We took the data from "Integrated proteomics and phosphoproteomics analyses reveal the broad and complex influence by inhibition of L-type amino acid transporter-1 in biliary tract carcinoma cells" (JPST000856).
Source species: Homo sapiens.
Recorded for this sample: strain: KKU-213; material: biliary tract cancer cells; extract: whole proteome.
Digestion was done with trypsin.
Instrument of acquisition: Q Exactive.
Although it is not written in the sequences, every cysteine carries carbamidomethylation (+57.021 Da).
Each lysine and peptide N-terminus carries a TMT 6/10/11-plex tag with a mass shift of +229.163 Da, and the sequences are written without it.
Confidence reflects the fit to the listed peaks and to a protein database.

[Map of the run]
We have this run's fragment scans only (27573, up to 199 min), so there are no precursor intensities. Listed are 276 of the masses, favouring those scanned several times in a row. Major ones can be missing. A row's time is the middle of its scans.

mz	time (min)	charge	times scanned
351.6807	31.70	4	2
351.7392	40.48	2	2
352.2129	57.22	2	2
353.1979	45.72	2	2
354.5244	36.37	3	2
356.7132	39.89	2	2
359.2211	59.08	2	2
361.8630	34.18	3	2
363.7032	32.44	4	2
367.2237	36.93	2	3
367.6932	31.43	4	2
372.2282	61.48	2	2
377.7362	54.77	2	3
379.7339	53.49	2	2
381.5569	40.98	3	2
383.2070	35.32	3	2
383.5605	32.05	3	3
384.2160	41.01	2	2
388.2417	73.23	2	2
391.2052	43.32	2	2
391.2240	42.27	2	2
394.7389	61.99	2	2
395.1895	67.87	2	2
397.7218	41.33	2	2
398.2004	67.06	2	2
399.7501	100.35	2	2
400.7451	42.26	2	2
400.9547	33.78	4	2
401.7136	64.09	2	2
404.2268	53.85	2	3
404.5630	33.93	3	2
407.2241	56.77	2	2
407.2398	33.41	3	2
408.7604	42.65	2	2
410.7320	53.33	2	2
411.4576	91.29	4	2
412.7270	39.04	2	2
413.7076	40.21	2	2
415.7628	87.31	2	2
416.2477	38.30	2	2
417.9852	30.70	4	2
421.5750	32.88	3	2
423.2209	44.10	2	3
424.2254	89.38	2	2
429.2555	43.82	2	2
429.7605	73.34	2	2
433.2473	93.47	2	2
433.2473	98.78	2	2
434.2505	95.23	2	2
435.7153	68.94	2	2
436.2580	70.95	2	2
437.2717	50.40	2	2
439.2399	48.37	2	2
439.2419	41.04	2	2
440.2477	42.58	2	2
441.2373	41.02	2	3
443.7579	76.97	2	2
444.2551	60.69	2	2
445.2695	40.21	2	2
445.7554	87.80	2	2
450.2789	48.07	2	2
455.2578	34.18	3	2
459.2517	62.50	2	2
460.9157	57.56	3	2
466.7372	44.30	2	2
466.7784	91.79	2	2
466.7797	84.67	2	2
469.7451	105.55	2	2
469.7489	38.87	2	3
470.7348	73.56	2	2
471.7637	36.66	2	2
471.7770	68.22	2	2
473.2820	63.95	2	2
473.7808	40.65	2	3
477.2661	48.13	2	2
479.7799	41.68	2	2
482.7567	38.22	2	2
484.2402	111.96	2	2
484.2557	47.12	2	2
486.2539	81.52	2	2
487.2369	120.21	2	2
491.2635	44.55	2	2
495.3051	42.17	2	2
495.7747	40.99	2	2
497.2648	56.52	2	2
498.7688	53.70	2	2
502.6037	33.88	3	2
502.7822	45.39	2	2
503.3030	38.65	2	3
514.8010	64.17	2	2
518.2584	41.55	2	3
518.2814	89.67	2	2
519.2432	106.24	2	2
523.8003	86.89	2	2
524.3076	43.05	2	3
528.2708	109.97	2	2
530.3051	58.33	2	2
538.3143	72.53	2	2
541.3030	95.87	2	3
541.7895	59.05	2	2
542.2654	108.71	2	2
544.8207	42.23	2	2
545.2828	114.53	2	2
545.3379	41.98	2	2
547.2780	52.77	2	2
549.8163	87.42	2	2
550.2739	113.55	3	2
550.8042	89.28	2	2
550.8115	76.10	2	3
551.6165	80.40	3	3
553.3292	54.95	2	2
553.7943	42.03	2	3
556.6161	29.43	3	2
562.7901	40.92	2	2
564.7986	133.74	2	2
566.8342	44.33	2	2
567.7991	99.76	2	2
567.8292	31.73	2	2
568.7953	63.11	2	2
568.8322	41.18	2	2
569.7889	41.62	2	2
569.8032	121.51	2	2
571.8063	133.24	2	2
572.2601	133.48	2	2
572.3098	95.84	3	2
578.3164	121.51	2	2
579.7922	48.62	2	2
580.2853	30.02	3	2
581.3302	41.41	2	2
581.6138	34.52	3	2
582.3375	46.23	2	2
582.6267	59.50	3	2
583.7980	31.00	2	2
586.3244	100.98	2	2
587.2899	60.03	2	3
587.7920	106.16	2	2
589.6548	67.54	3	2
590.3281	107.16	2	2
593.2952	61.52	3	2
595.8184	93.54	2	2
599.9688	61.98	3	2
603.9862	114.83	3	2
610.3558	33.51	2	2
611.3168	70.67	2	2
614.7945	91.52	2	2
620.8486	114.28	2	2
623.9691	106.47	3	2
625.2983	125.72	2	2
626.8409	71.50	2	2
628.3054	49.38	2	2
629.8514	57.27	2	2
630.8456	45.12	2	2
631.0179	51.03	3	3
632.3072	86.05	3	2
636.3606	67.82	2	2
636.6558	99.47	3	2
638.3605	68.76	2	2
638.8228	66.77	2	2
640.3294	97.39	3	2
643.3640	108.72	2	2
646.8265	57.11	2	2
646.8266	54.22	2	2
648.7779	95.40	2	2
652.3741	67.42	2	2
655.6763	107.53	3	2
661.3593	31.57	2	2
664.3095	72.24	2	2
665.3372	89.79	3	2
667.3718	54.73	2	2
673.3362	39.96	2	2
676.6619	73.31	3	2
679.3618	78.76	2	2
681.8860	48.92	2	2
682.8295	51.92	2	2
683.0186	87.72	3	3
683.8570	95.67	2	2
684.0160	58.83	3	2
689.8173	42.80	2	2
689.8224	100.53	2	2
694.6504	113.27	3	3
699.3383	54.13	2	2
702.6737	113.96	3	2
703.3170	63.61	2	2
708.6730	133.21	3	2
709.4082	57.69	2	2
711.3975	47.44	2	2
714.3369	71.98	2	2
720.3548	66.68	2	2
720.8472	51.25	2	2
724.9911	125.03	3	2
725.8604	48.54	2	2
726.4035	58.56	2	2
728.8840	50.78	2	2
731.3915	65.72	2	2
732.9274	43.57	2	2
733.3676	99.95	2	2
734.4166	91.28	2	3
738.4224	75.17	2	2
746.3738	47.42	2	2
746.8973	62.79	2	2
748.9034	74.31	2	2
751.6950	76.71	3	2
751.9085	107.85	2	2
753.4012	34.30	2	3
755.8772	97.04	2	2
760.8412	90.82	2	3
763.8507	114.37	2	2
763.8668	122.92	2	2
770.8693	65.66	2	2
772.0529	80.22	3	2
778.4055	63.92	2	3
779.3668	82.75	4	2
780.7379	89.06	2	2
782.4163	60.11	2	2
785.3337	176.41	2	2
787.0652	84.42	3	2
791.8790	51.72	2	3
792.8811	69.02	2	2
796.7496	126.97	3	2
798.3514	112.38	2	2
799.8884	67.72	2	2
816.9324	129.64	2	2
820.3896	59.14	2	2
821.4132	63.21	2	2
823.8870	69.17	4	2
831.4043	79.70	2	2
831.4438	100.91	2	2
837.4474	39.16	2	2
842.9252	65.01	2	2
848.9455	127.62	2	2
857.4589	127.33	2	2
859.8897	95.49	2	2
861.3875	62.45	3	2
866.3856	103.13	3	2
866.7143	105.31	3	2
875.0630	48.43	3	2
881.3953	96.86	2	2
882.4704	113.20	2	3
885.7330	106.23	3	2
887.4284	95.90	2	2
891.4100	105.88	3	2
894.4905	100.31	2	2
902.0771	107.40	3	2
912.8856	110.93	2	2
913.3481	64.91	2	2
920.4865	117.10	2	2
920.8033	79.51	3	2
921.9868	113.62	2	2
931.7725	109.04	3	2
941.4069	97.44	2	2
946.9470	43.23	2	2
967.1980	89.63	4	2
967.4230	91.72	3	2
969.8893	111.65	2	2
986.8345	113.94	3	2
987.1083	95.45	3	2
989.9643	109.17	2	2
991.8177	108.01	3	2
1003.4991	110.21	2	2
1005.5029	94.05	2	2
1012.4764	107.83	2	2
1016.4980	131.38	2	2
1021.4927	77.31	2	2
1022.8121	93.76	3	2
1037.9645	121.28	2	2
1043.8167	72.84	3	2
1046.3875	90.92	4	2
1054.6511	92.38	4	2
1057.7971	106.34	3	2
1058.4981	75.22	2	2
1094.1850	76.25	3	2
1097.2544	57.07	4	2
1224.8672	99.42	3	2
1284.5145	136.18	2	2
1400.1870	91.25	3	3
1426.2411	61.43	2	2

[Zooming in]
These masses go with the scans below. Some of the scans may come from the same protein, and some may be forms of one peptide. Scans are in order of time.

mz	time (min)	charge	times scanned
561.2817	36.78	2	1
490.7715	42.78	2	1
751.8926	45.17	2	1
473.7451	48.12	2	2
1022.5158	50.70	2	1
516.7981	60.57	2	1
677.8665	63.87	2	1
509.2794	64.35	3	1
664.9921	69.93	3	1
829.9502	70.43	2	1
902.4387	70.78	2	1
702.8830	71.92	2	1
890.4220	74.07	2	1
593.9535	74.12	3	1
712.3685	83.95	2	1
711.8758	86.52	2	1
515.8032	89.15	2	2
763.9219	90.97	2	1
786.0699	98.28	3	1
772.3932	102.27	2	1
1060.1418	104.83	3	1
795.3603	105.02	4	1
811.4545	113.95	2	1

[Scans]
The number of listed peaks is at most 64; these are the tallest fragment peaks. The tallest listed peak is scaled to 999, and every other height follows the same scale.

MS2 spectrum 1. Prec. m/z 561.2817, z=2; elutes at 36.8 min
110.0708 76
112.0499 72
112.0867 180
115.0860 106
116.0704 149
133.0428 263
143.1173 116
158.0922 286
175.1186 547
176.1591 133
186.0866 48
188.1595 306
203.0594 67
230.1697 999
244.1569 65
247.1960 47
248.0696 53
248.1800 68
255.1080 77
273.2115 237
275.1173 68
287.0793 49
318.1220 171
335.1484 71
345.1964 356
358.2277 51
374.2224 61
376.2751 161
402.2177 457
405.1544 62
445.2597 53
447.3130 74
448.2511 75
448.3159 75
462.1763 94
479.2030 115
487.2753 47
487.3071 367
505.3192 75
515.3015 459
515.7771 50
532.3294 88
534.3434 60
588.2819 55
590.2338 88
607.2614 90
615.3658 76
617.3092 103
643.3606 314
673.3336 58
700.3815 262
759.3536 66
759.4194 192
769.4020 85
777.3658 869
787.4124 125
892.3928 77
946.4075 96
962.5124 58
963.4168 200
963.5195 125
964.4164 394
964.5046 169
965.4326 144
Call: DGIQGSCR [99%]
Protein: General transcription factor 3C polypeptide 1 (GTF3C1, Q12789)
Assignments: 175.1186 y1, 335.1484 y2, 479.2030 y4, 607.2614 y5, 777.3658 y7, 345.1964 b1, 402.2177 b2, 515.3015 b3, 643.3606 b4, 700.3815 b5, 787.4124 b6, 158.0922 y1-NH3, 318.1220 y2-NH3, 405.1544 y3-NH3, 462.1763 y4-NH3, 590.2338 y5-NH3, 759.3536 y7-H2O, 769.4020 b6-H2O, 374.2224 a2, 487.3071 a3, 615.3658 a4, 759.4194 a6, 186.0866 internal QG, 248.0696 internal SC, 112.0867 Imm-R-NH3, 133.0428 Imm-C(cam), 230.1697 tag ion

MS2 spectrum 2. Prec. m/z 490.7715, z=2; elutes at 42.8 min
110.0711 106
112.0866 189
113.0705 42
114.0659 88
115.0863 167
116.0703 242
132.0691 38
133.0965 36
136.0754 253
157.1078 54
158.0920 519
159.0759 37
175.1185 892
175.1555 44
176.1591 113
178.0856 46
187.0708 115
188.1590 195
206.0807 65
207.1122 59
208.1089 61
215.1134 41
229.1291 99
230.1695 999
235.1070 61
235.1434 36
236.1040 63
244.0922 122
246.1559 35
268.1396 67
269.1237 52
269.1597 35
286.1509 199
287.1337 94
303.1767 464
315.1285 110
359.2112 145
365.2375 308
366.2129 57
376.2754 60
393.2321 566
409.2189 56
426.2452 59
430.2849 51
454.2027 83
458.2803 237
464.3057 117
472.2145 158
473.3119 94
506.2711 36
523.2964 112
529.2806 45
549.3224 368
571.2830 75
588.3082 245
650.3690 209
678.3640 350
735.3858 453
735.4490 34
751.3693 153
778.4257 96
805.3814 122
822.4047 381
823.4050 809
Call: YVGEGAR [95%]
Protein: 26S proteasome regulatory subunit 7 (PSMC2, P35998)
Assignments: 175.1185 y1, 246.1559 y2, 303.1767 y3, 588.3082 y6, 393.2321 b1, 549.3224 b3, 678.3640 b4, 735.3858 b5, 157.1078 y1-H2O, 158.0920 y1-NH3, 229.1291 y2-NH3, 286.1509 y3-NH3, 472.2145 y5-NH3, 571.2830 y6-NH3, 365.2375 a1, 464.3057 a2, 650.3690 a4, 159.0759 internal GE-CO, 187.0708 internal GE, 244.0922 internal GEG, 315.1285 internal GEGA, 112.0866 Imm-R-NH3, 136.0754 Imm-Y, 230.1695 tag ion

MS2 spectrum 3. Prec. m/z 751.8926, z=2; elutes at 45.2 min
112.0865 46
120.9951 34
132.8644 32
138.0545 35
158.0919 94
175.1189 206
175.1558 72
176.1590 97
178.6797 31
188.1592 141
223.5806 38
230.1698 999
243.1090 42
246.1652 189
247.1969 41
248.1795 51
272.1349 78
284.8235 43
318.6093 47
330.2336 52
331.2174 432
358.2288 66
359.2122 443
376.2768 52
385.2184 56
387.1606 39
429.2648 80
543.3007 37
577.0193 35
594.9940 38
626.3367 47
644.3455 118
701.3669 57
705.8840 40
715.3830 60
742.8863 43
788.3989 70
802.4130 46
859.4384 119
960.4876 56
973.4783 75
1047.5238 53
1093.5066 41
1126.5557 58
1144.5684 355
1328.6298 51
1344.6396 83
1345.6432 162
Call: EPSTASGGGQLNR [99%]
Protein: RAB11-binding protein RELCH (RELCH, Q9P260)
Assignments: 175.1189 y1, 701.3669 y7, 788.3989 y8, 960.4876 y10, 1047.5238 y11, 1144.5684 y12, 359.2122 b1, 543.3007 b3, 644.3455 b4, 715.3830 b5, 802.4130 b6, 859.4384 b7, 973.4783 b9, 158.0919 y1-NH3, 272.1349 y2-NH3, 385.2184 y3-NH3, 1126.5557 y12-H2O, 626.3367 b4-H2O, 331.2174 a1, 742.8863 prec-H2O 2+, 243.1090 internal GGQ, 112.0865 Imm-R-NH3, 230.1698 tag ion

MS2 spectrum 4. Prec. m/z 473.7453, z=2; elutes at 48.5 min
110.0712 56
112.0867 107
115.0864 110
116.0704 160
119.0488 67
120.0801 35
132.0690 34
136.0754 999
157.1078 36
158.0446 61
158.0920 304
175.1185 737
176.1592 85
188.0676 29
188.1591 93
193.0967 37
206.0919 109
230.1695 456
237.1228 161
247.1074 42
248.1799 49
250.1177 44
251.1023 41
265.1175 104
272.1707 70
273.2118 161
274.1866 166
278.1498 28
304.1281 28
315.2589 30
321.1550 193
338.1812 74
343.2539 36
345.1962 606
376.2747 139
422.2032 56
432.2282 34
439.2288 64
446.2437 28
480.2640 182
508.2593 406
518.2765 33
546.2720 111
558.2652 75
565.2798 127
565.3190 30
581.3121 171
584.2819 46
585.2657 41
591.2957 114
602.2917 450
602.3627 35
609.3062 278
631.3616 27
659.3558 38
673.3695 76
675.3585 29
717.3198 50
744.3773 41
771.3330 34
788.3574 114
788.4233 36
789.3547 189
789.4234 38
Call: no confident match

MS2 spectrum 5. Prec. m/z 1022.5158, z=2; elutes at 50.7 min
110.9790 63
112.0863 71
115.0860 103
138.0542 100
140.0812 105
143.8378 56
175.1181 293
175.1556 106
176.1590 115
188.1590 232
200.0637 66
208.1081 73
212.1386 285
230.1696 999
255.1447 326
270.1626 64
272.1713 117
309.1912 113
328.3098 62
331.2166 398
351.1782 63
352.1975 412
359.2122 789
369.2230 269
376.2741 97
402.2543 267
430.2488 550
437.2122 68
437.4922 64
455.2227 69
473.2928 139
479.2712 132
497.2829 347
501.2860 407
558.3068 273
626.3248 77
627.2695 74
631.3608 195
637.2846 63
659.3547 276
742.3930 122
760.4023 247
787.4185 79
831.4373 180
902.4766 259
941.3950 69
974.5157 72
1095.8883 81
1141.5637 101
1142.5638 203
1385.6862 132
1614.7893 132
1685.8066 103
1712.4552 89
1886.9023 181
Call: EAAGTTAAAGTGGATEQPPR isolated at M+1 [85%]
Protein: U4/U6.U5 tri-snRNP-associated protein 1 (SART1, O43290)
Assignments: 175.1181 y1, 272.1713 y2, 369.2230 y3, 497.2829 y4, 626.3248 y5, 1141.5637 y12, 359.2122 b1, 430.2488 b2, 501.2860 b3, 558.3068 b4, 659.3547 b5, 760.4023 b6, 831.4373 b7, 902.4766 b8, 255.1447 y2-NH3, 352.1975 y3-NH3, 479.2712 y4-H2O, 742.3930 b6-H2O, 331.2166 a1, 402.2543 a2, 473.2928 a3, 631.3608 a5, 112.0863 Imm-R-NH3, 230.1696 tag ion, 1142.5638 y12 iso1

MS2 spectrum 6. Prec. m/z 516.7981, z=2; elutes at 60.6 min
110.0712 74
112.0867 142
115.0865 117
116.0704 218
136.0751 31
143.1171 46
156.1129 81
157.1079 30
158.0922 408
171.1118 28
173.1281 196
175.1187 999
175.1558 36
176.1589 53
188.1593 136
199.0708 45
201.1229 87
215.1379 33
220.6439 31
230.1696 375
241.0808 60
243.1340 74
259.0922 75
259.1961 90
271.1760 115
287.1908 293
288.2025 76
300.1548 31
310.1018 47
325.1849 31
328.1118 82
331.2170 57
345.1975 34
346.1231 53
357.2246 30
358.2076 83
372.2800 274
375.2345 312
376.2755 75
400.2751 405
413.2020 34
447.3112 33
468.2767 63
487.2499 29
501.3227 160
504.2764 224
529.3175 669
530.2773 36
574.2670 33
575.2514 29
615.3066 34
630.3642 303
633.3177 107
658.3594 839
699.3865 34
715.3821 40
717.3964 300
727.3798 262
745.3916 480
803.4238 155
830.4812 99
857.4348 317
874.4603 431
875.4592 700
Call: GIEESLR [90%]
Protein: Hydroxyacyl-coenzyme A dehydrogenase, mitochondrial (HADH, Q16836)
Assignments: 175.1187 y1, 288.2025 y2, 375.2345 y3, 504.2764 y4, 633.3177 y5, 287.1908 b1, 400.2751 b2, 529.3175 b3, 658.3594 b4, 745.3916 b5, 157.1079 y1-H2O, 158.0922 y1-NH3, 271.1760 y2-NH3, 357.2246 y3-H2O, 358.2076 y3-NH3, 487.2499 y4-NH3, 615.3066 y5-H2O, 727.3798 b5-H2O, 259.1961 a1, 372.2800 a2, 501.3227 a3, 630.3642 a4, 717.3964 a5, 173.1281 internal SL-CO, 201.1229 internal SL, 215.1379 internal IE-CO, 241.0808 internal EE-H2O, 243.1340 internal IE, 259.0922 internal EE, 328.1118 internal EES-H2O, 346.1231 internal EES, 112.0867 Imm-R-NH3, 230.1696 tag ion

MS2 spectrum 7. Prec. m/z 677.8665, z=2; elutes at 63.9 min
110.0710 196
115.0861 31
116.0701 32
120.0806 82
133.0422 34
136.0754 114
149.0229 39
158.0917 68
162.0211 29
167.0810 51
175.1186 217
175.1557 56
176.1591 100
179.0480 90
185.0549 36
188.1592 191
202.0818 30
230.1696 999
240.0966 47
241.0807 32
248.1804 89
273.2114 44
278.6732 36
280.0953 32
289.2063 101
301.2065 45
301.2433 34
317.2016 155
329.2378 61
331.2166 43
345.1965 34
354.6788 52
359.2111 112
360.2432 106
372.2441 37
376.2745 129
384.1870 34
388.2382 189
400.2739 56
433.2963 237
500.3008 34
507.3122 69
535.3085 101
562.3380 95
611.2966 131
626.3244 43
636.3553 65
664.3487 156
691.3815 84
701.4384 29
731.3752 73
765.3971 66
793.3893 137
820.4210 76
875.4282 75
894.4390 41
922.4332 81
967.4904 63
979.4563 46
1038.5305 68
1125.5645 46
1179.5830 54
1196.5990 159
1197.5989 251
Call: SAFEEEGK [99%]
Protein: Rab3 GTPase-activating protein catalytic subunit (RAB3GAP1, Q15042)
Assignments: 376.2745 y1, 433.2963 y2, 562.3380 y3, 691.3815 y4, 820.4210 y5, 967.4904 y6, 1038.5305 y7, 317.2016 b1, 388.2382 b2, 535.3085 b3, 664.3487 b4, 793.3893 b5, 922.4332 b6, 979.4563 b7, 289.2063 a1, 360.2432 a2, 507.3122 a3, 636.3553 a4, 765.3971 a5, 894.4390 a6, 120.0806 Imm-F, 230.1696 tag ion

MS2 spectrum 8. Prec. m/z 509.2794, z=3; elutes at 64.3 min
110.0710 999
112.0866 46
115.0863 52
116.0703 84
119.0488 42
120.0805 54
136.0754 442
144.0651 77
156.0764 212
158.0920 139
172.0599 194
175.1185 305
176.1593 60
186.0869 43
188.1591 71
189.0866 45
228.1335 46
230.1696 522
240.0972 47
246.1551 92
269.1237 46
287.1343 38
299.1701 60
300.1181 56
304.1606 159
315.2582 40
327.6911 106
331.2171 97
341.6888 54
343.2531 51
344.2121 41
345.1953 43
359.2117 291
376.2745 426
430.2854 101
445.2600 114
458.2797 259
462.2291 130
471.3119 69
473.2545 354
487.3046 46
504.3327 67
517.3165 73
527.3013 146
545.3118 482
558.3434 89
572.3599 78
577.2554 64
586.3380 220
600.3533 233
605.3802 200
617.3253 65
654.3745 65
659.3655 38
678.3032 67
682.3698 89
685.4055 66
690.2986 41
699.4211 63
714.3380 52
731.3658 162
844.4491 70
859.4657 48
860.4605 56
Call: EVSHLNALEER [99%]
Protein: DNA polymerase delta catalytic subunit (POLD1, P28340)
Assignments: 175.1185 y1, 304.1606 y2, 617.3253 y5, 731.3658 y6, 844.4491 y7, 359.2117 b1, 458.2797 b2, 545.3118 b3, 682.3698 b4, 341.6888 b4 2+, 158.0920 y1-NH3, 287.1343 y2-NH3, 714.3380 y6-NH3, 527.3013 b3-H2O, 331.2171 a1, 430.2854 a2, 517.3165 a3, 654.3745 a4, 186.0869 internal NA, 228.1335 internal LN, 299.1701 internal LNA, 110.0710 Imm-H, 112.0866 Imm-R-NH3, 230.1696 tag ion

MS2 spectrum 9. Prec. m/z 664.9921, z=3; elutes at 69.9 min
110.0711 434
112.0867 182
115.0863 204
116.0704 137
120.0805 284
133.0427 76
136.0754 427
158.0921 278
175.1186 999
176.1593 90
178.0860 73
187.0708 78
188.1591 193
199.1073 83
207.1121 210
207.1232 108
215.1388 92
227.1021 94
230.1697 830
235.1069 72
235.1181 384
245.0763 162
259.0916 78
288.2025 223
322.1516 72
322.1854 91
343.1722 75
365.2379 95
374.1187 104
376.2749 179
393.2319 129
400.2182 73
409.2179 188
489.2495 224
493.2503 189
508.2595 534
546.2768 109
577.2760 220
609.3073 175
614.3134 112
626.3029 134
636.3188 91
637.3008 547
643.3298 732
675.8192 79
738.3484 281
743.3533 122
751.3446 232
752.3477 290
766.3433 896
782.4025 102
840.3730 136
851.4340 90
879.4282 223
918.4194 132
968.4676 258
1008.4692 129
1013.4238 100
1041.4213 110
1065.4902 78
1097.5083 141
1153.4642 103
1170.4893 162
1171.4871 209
Call: YDEELEGERPHSFR [99%]
Protein: U4/U6.U5 tri-snRNP-associated protein 1 (SART1, O43290)
Assignments: 175.1186 y1, 322.1854 y2, 409.2179 y3, 546.2768 y4, 643.3298 y5, 400.2182 y6 2+, 493.2503 y8 2+, 614.3134 y10 2+, 743.3533 y12 2+, 393.2319 b1, 508.2595 b2, 637.3008 b3, 766.3433 b4, 879.4282 b5, 1008.4692 b6, 1065.4902 b7, 675.8192 b9 2+, 158.0921 y1-NH3, 626.3029 y5-NH3, 782.4025 y6-NH3, 968.4676 y8-NH3, 1097.5083 y9-NH3, 365.2379 a1, 609.3073 a3, 738.3484 a4, 851.4340 a5, 187.0708 internal EG, 207.1121 internal SF-CO, 207.1232 internal PH-CO, 235.1069 internal SF, 235.1181 internal PH, 245.0763 internal DE, 259.0916 internal EE, 322.1516 internal PHS, 343.1722 internal GER, 374.1187 internal DEE, 110.0711 Imm-H, 112.0867 Imm-R-NH3, 120.0805 Imm-F, 136.0754 Imm-Y, 230.1697 tag ion
Looks chimeric with: GSDFDCELR/2 at m/z 664.31, with 288.2025 y2, 489.2495 b3, 577.2760 y4, 636.3188 b4, 751.3446 b5, 1041.4213 y8

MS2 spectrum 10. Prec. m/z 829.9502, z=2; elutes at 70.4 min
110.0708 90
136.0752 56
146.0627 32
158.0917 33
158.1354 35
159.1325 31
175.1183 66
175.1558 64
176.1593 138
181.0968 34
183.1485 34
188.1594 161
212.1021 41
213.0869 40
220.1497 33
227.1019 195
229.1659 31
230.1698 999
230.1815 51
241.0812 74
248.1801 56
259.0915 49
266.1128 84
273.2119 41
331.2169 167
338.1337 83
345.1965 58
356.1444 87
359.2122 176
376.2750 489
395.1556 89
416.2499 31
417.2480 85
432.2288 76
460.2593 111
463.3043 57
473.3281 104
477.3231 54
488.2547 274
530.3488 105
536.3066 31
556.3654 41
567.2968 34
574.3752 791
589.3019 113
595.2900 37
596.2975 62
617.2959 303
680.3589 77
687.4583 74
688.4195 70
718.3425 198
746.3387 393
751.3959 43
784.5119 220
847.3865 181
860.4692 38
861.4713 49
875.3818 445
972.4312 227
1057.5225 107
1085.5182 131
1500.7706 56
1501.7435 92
Call: EEEEEPLPTK [99%]
Protein: Anthrax toxin receptor 2 (ANTXR2, P58335)
Assignments: 376.2750 y1, 477.3231 y2, 574.3752 y3, 687.4583 y4, 784.5119 y5, 359.2122 b1, 488.2547 b2, 617.2959 b3, 746.3387 b4, 875.3818 b5, 972.4312 b6, 1085.5182 b7, 556.3654 y3-H2O, 331.2169 a1, 460.2593 a2, 589.3019 a3, 718.3425 a4, 847.3865 a5, 1057.5225 a7, 227.1019 internal EP, 241.0812 internal EE-H2O, 259.0915 internal EE, 338.1337 internal EEP-H2O, 356.1444 internal EEP, 230.1698 tag ion

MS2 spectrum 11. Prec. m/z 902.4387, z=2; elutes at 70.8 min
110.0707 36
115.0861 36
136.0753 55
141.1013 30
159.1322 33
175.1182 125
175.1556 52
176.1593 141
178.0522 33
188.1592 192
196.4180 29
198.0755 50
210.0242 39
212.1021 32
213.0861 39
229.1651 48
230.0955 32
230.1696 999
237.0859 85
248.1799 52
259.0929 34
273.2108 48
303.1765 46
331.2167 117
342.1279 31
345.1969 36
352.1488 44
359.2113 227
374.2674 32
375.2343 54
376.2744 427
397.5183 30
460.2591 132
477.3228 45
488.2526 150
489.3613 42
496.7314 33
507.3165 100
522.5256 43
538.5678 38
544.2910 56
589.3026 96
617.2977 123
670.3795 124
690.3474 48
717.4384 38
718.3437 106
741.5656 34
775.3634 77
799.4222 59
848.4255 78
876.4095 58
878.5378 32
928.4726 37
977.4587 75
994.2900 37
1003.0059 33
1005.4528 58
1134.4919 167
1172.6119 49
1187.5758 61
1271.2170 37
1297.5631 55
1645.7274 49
Call: EEETGTEEYMK [99%]
Protein: Insulin receptor substrate 1 (IRS1, P35568)
Assignments: 376.2744 y1, 507.3165 y2, 670.3795 y3, 799.4222 y4, 928.4726 y5, 1187.5758 y8, 359.2113 b1, 488.2526 b2, 617.2977 b3, 718.3437 b4, 775.3634 b5, 876.4095 b6, 1005.4528 b7, 1134.4919 b8, 1297.5631 b9, 331.2167 a1, 460.2591 a2, 589.3026 a3, 690.3474 a4, 977.4587 a7, 259.0929 internal EE, 136.0753 Imm-Y, 230.1696 tag ion

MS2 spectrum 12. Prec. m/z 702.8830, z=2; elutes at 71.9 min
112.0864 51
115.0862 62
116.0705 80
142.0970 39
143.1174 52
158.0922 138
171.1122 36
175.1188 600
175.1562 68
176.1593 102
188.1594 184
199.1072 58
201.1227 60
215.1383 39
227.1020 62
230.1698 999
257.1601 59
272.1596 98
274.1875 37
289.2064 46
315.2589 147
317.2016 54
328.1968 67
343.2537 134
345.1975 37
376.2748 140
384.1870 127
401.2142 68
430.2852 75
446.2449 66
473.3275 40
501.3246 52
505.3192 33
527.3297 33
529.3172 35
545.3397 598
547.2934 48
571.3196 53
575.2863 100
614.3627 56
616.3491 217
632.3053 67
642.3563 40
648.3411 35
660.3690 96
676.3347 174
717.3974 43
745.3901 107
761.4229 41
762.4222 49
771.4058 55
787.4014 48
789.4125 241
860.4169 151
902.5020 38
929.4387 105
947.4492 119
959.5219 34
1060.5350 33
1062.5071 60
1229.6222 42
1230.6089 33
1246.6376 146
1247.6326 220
Call: SEETLLTPER isolated at M+1 [99%]
Protein: Rho GTPase-activating protein 11A (ARHGAP11A, Q6P4F7)
Assignments: 175.1188 y1, 401.2142 y3, 317.2016 b1, 446.2449 b2, 575.2863 b3, 676.3347 b4, 789.4125 b5, 902.5020 b6, 158.0922 y1-NH3, 384.1870 y3-NH3, 771.4058 b5-H2O, 289.2064 a1, 547.2934 a3, 648.3411 a4, 761.4229 a5, 112.0864 Imm-R-NH3, 230.1698 tag ion, 762.4222 a5 iso1

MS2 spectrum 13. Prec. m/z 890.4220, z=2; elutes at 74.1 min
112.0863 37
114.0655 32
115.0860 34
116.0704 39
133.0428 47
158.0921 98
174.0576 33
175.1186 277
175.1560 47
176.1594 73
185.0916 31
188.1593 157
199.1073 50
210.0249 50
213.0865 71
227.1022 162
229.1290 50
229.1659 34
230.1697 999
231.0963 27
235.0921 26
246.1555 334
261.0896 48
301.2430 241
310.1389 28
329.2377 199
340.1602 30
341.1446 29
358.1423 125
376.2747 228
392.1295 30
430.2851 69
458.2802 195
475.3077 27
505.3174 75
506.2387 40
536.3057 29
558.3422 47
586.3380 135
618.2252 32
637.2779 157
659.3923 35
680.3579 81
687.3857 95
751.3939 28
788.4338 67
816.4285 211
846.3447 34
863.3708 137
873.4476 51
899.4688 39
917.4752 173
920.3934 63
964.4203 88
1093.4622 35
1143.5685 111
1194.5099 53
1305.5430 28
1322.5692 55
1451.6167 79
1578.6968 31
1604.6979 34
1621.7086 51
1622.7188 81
Call: VEQTETPEMMEAR [90%]
Protein: DNA mismatch repair protein Msh6 (MSH6, P52701)
Assignments: 175.1186 y1, 246.1555 y2, 506.2387 y4, 637.2779 y5, 863.3708 y7, 964.4203 y8, 1093.4622 y9, 1194.5099 y10, 1322.5692 y11, 1451.6167 y12, 329.2377 b1, 458.2802 b2, 586.3380 b3, 687.3857 b4, 816.4285 b5, 917.4752 b6, 1143.5685 b8, 158.0921 y1-NH3, 229.1290 y2-NH3, 846.3447 y7-NH3, 1305.5430 y11-NH3, 899.4688 b6-H2O, 301.2430 a1, 430.2851 a2, 558.3422 a3, 659.3923 a4, 788.4338 a5, 199.1073 internal TP, 213.0865 internal TE-H2O, 227.1022 internal PE, 231.0963 internal TE, 261.0896 internal EM, 358.1423 internal PEM, 392.1295 internal EMM, 618.2252 internal PEMME, 112.0863 Imm-R-NH3, 230.1697 tag ion

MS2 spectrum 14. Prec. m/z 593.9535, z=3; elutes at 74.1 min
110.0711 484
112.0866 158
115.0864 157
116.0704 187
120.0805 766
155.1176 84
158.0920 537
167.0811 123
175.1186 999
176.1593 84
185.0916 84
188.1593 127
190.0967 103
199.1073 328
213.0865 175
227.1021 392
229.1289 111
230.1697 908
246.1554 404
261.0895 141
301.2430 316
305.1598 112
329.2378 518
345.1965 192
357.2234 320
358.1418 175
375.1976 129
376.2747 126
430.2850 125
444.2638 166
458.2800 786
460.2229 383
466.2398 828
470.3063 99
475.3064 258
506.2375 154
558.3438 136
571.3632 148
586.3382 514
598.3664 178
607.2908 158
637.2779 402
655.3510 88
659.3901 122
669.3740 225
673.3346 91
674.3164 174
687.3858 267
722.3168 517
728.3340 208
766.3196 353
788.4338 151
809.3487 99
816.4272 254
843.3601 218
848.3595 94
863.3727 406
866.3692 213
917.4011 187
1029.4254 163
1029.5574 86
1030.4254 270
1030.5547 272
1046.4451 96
The same neutral mass as scan 13, in a different charge state and at about the same time. Shared peaks include that scan's b3, b4, b5, y1, y2, y4, y5 and y7.
Call: VEQTETPEMMEAR [99%]
Protein: DNA mismatch repair protein Msh6 (MSH6, P52701)
Assignments: 175.1186 y1, 246.1554 y2, 375.1976 y3, 506.2375 y4, 637.2779 y5, 766.3196 y6, 863.3727 y7, 329.2378 b1, 458.2800 b2, 586.3382 b3, 687.3858 b4, 816.4272 b5, 158.0920 y1-NH3, 229.1289 y2-NH3, 669.3740 b4-H2O, 301.2430 a1, 430.2850 a2, 558.3438 a3, 659.3901 a4, 788.4338 a5, 358.1418 internal PEM, 112.0866 Imm-R-NH3, 230.1697 tag ion

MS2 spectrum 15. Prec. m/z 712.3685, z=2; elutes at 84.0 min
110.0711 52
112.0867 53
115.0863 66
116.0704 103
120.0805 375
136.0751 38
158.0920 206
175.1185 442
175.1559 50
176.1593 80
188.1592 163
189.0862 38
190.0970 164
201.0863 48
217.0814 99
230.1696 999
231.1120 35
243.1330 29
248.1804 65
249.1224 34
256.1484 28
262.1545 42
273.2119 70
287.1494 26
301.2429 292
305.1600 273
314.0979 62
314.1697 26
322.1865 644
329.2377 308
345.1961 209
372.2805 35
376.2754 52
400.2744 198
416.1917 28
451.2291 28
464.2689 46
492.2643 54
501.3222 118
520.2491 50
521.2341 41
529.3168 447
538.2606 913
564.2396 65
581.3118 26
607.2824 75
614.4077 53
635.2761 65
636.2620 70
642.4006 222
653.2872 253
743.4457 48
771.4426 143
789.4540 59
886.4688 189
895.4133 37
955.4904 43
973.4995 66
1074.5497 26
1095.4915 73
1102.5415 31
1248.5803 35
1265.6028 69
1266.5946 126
Call: VAELEN[+0.9840]SEFR [99%]
Protein: Lymphocyte function-associated antigen 3 (CD58, P19256)
Assignments: 175.1185 y1, 322.1865 y2, 451.2291 y3, 538.2606 y4, 653.2872 y5, 895.4133 y7, 1095.4915 y9, 329.2377 b1, 400.2744 b2, 529.3168 b3, 642.4006 b4, 771.4426 b5, 886.4688 b6, 973.4995 b7, 1102.5415 b8, 158.0920 y1-NH3, 305.1600 y2-NH3, 520.2491 y4-H2O, 521.2341 y4-NH3, 635.2761 y5-H2O, 636.2620 y5-NH3, 955.4904 b7-H2O, 301.2429 a1, 372.2805 a2, 501.3222 a3, 614.4077 a4, 743.4457 a5, 1074.5497 a8, 189.0862 internal SE-CO, 201.0863 internal AE, 217.0814 internal SE, 243.1330 internal EL, 314.1697 internal AEL, 112.0867 Imm-R-NH3, 120.0805 Imm-F, 230.1696 tag ion

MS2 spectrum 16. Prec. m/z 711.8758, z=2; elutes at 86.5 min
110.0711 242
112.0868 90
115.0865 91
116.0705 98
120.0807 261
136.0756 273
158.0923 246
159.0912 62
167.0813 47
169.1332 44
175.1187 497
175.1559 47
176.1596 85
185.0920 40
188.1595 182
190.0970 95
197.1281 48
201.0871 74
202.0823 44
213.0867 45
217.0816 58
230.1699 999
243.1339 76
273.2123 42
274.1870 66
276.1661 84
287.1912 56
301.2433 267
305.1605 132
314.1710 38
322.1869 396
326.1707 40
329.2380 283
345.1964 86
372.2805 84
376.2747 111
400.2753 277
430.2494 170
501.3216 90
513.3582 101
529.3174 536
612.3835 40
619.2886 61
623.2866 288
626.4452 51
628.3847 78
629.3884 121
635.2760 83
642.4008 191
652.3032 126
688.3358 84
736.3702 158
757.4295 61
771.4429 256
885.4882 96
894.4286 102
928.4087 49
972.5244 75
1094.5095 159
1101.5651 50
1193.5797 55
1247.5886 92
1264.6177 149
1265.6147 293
Compared with scan 15, this peptide measures about 0.99 Da lighter. The peaks in common include scan 15's b1, b2, b3, b4, b5, y1 and y2. Shifted by that mass: that scan's b6 to 885.4882, b7 to 972.5244, b8 to 1101.5651, y5 to 652.3032, y7 to 894.4286.
Call: VAELENSEFR [99%]
Protein: Lymphocyte function-associated antigen 3 (CD58, P19256)
Assignments: 175.1187 y1, 322.1869 y2, 652.3032 y5, 894.4286 y7, 1094.5095 y9, 329.2380 b1, 400.2753 b2, 529.3174 b3, 642.4008 b4, 771.4429 b5, 885.4882 b6, 972.5244 b7, 1101.5651 b8, 158.0923 y1-NH3, 305.1605 y2-NH3, 635.2760 y5-NH3, 301.2433 a1, 372.2805 a2, 501.3216 a3, 201.0871 internal AE, 202.0823 internal NS, 217.0816 internal SE, 243.1339 internal EL, 314.1710 internal AEL, 112.0868 Imm-R-NH3, 120.0807 Imm-F, 230.1699 tag ion

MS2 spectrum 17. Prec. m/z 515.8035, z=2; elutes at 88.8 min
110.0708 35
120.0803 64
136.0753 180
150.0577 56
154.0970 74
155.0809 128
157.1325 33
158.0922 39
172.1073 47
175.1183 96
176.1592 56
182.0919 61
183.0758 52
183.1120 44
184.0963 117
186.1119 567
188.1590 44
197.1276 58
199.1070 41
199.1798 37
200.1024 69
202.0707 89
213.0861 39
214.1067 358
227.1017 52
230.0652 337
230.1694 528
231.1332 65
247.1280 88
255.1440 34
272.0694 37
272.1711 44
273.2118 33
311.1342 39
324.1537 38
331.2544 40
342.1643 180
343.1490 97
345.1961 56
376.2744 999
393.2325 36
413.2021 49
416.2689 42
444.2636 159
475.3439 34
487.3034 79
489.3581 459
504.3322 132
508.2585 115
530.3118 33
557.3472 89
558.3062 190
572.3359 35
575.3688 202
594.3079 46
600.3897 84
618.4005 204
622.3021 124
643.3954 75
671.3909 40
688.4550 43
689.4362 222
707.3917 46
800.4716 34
Call: EQALSPR isolated at M+1 [40%]
Protein: Dystonin (DST, Q03001), if the peptide is right
Assignments: 175.1183 y1, 272.1711 y2, 558.3062 b3, 671.3909 b4, 158.0922 y1-NH3, 255.1440 y2-NH3, 530.3118 a3, 643.3954 a4, 230.1694 tag ion

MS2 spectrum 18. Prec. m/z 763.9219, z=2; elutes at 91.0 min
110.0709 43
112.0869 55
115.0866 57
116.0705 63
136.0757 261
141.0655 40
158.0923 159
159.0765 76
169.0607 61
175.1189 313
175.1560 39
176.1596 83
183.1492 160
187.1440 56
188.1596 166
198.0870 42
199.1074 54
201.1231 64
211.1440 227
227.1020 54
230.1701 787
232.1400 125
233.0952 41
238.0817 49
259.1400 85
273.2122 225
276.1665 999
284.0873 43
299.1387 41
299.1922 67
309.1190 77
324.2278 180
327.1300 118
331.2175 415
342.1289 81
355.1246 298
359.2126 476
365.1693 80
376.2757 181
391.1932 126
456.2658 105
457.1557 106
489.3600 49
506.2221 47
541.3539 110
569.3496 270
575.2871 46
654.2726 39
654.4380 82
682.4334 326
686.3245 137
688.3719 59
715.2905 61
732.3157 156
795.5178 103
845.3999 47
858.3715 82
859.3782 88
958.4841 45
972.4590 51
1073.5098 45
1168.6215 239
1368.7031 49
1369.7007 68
Call: EPLLLPEDDTR [90%]
Protein: Cadherin-3 (CDH3, P22223)
Assignments: 175.1189 y1, 276.1665 y2, 391.1932 y3, 506.2221 y4, 732.3157 y6, 845.3999 y7, 958.4841 y8, 1168.6215 y10, 359.2126 b1, 456.2658 b2, 569.3496 b3, 682.4334 b4, 795.5178 b5, 158.0923 y1-NH3, 259.1400 y2-NH3, 715.2905 y6-NH3, 331.2175 a1, 541.3539 a3, 654.4380 a4, 183.1492 internal PL-CO, 199.1074 internal PE-CO, 211.1440 internal PL, 227.1020 internal PE, 324.2278 internal PLL, 342.1289 internal PED, 457.1557 internal PEDD, 112.0869 Imm-R-NH3, 230.1701 tag ion

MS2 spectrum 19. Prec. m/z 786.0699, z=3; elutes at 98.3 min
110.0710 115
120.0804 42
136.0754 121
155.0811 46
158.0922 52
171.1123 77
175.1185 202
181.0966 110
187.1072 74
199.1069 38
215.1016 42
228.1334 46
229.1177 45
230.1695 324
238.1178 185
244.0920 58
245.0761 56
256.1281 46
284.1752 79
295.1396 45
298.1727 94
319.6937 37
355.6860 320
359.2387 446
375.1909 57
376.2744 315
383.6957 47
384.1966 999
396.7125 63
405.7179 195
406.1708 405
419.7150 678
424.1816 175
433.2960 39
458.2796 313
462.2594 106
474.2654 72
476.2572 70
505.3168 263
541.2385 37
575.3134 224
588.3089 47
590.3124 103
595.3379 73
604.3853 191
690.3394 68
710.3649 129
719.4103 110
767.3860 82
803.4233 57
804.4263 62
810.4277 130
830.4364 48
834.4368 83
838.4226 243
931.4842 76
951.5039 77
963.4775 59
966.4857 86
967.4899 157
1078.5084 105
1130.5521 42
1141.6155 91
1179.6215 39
Call: LDHDGAILDVDEDDVEK [99%]
Protein: Unconventional myosin-XVIIIa (MYO18A, Q92614)
Assignments: 376.2744 y1, 505.3168 y2, 604.3853 y3, 719.4103 y4, 834.4368 y5, 963.4775 y6, 1078.5084 y7, 458.2796 b2, 595.3379 b3, 298.1727 b3 2+, 710.3649 b4, 355.6860 b4 2+, 767.3860 b5, 384.1966 b5 2+, 838.4226 b6, 419.7150 b6 2+, 951.5039 b7, 476.2572 b7 2+, 1179.6215 b9, 590.3124 b9 2+, 375.1909 b5-H2O 2+, 810.4277 a6, 187.1072 internal DV-CO, 215.1016 internal DV, 229.1177 internal LD, 244.0920 internal DGA, 245.0761 internal DE, 110.0710 Imm-H, 230.1695 tag ion

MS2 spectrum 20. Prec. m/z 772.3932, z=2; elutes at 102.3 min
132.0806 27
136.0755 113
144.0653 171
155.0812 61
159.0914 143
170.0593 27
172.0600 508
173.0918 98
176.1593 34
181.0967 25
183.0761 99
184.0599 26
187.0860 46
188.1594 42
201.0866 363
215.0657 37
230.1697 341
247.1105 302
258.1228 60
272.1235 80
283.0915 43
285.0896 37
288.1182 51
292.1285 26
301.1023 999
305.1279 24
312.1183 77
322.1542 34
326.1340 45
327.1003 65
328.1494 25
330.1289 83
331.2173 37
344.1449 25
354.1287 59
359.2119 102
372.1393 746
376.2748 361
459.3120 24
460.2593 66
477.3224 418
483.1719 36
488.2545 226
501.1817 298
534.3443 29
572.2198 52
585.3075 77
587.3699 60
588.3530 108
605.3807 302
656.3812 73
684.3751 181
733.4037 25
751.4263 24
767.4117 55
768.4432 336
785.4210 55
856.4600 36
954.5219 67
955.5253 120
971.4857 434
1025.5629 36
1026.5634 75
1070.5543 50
Call: EEPVTADVINPM [90%]
Protein: U4/U6.U5 tri-snRNP-associated protein 1 (SART1, O43290)
Assignments: 247.1105 y2, 359.2119 b1, 488.2545 b2, 585.3075 b3, 684.3751 b4, 785.4210 b5, 856.4600 b6, 971.4857 b7, 1070.5543 b8, 767.4117 b5-H2O, 331.2173 a1, 460.2593 a2, 656.3812 a4, 230.1697 tag ion

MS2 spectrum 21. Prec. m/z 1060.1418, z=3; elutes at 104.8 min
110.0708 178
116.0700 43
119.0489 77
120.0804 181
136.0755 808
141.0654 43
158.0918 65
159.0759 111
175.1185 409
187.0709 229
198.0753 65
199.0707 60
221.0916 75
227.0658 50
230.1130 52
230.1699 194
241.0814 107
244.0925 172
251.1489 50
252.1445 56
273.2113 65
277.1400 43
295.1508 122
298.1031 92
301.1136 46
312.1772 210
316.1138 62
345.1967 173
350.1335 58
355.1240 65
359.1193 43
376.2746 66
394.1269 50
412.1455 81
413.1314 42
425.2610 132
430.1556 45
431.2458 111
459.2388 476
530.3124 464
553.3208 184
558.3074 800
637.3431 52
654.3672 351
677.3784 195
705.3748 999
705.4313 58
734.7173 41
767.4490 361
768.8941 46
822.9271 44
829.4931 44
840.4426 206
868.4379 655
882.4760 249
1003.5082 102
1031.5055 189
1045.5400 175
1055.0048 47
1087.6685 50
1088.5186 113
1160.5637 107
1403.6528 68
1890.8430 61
Call: DNVFYYGEEGGGEEDQDYDITQLHR [99%]
Protein: Cadherin-3 (CDH3, P22223)
Assignments: 175.1185 y1, 312.1772 y2, 425.2610 y3, 553.3208 y4, 654.3672 y5, 767.4490 y6, 882.4760 y7, 1045.5400 y8, 1160.5637 y9, 345.1967 b1, 459.2388 b2, 558.3074 b3, 705.3748 b4, 868.4379 b5, 1031.5055 b6, 1088.5186 b7, 158.0918 y1-NH3, 295.1508 y2-NH3, 637.3431 y5-NH3, 431.2458 a2, 530.3124 a3, 677.3784 a4, 840.4426 a5, 1003.5082 a6, 159.0759 internal GE-CO, 187.0709 internal GE, 221.0916 internal YG, 230.1130 internal TQ, 244.0925 internal DQ, 251.1489 internal LH, 298.1031 internal GEE-H2O, 301.1136 internal EGGG, 316.1138 internal GEE, 350.1335 internal YGE, 359.1193 internal DQD, 110.0708 Imm-H, 120.0804 Imm-F, 136.0755 Imm-Y, 230.1699 tag ion

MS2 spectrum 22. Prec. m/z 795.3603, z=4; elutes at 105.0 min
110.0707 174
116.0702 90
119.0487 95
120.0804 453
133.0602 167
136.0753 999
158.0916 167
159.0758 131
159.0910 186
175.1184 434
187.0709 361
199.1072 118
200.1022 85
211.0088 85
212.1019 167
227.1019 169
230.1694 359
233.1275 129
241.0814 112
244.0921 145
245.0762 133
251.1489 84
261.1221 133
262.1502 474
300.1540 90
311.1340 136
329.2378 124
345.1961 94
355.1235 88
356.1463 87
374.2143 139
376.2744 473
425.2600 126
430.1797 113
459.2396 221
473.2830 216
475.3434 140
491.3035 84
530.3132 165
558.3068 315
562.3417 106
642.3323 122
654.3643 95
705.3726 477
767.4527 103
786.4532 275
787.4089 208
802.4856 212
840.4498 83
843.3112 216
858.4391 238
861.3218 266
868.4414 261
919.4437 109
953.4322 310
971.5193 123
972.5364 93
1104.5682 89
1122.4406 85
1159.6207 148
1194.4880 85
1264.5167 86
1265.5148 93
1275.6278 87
Same neutral mass as scan 21, in a different charge state and at about the same time. Recurring here: scan 21's b2, b3, b4, b5, y1, y3, y5 and y6.
Call: DNVFYYGEEGGGEEDQDYDITQLHR [90%]
Protein: Cadherin-3 (CDH3, P22223)
Assignments: 175.1184 y1, 425.2600 y3, 654.3643 y5, 767.4527 y6, 345.1961 b1, 459.2396 b2, 558.3068 b3, 705.3726 b4, 868.4414 b5, 158.0916 y1-NH3, 530.3132 a3, 244.0921 internal EGG, 110.0707 Imm-H, 120.0804 Imm-F, 136.0753 Imm-Y, 230.1694 tag ion

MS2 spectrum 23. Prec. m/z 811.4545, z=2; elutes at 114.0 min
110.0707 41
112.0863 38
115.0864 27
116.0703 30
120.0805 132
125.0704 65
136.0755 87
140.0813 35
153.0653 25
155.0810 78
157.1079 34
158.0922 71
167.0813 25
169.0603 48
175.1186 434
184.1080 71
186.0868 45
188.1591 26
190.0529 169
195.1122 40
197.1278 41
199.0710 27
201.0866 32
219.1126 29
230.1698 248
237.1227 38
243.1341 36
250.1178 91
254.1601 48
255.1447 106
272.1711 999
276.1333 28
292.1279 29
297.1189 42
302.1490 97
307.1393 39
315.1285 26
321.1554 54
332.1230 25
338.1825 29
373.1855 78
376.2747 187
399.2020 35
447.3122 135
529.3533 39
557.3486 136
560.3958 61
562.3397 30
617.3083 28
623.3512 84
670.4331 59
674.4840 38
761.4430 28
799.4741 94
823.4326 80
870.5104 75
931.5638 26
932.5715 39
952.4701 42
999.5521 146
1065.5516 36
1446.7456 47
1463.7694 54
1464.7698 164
Call: no peptide assigned

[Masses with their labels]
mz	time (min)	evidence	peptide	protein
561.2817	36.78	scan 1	DGIQGSCR	GTF3C1
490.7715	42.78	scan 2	YVGEGAR	PSMC2
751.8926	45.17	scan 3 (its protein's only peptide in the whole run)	EPSTASGGGQLNR	RELCH (rests on one peptide)
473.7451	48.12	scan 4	unknown	-
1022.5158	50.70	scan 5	EAAGTTAAAGTGGATEQPPR isolated at M+1	SART1
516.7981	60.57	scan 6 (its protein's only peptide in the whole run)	GIEESLR	HADH (rests on one peptide)
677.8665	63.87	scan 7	SAFEEEGK	RAB3GAP1
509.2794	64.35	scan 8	EVSHLNALEER	POLD1
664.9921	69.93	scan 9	YDEELEGERPHSFR	SART1
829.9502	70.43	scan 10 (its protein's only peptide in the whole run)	EEEEEPLPTK	ANTXR2 (rests on one peptide)
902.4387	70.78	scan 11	EEETGTEEYMK	IRS1
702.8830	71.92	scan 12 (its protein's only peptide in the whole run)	SEETLLTPER isolated at M+1	ARHGAP11A (rests on one peptide)
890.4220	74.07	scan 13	VEQTETPEMMEAR	MSH6
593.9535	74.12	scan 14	VEQTETPEMMEAR	MSH6
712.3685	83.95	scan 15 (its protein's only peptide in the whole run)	VAELEN[+0.9840]SEFR	CD58 (rests on one peptide)
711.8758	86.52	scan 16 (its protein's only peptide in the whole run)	VAELENSEFR	CD58 (rests on one peptide)
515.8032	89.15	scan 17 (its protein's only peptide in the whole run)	EQALSPR isolated at M+1 (only a guess)	DST, if the peptide is right (rests on one peptide)
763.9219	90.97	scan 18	EPLLLPEDDTR	CDH3
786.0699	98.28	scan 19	LDHDGAILDVDEDDVEK	MYO18A
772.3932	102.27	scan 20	EEPVTADVINPM	SART1
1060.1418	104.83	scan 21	DNVFYYGEEGGGEEDQDYDITQLHR	CDH3
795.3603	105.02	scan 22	DNVFYYGEEGGGEEDQDYDITQLHR	CDH3
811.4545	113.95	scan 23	unknown	-

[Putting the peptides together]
- Scans 5, 9 and 20: 3 peptides of U4/U6.U5 tri-snRNP-associated protein 1 (SART1, O43290). These scans cover residues 12-31, 148-159 and 337-350 of its 800 residues.
- Scans 18, 21 and 22: 2 peptides of Cadherin-3 (CDH3, P22223). These scans cover residues 685-720 of its 829 residues.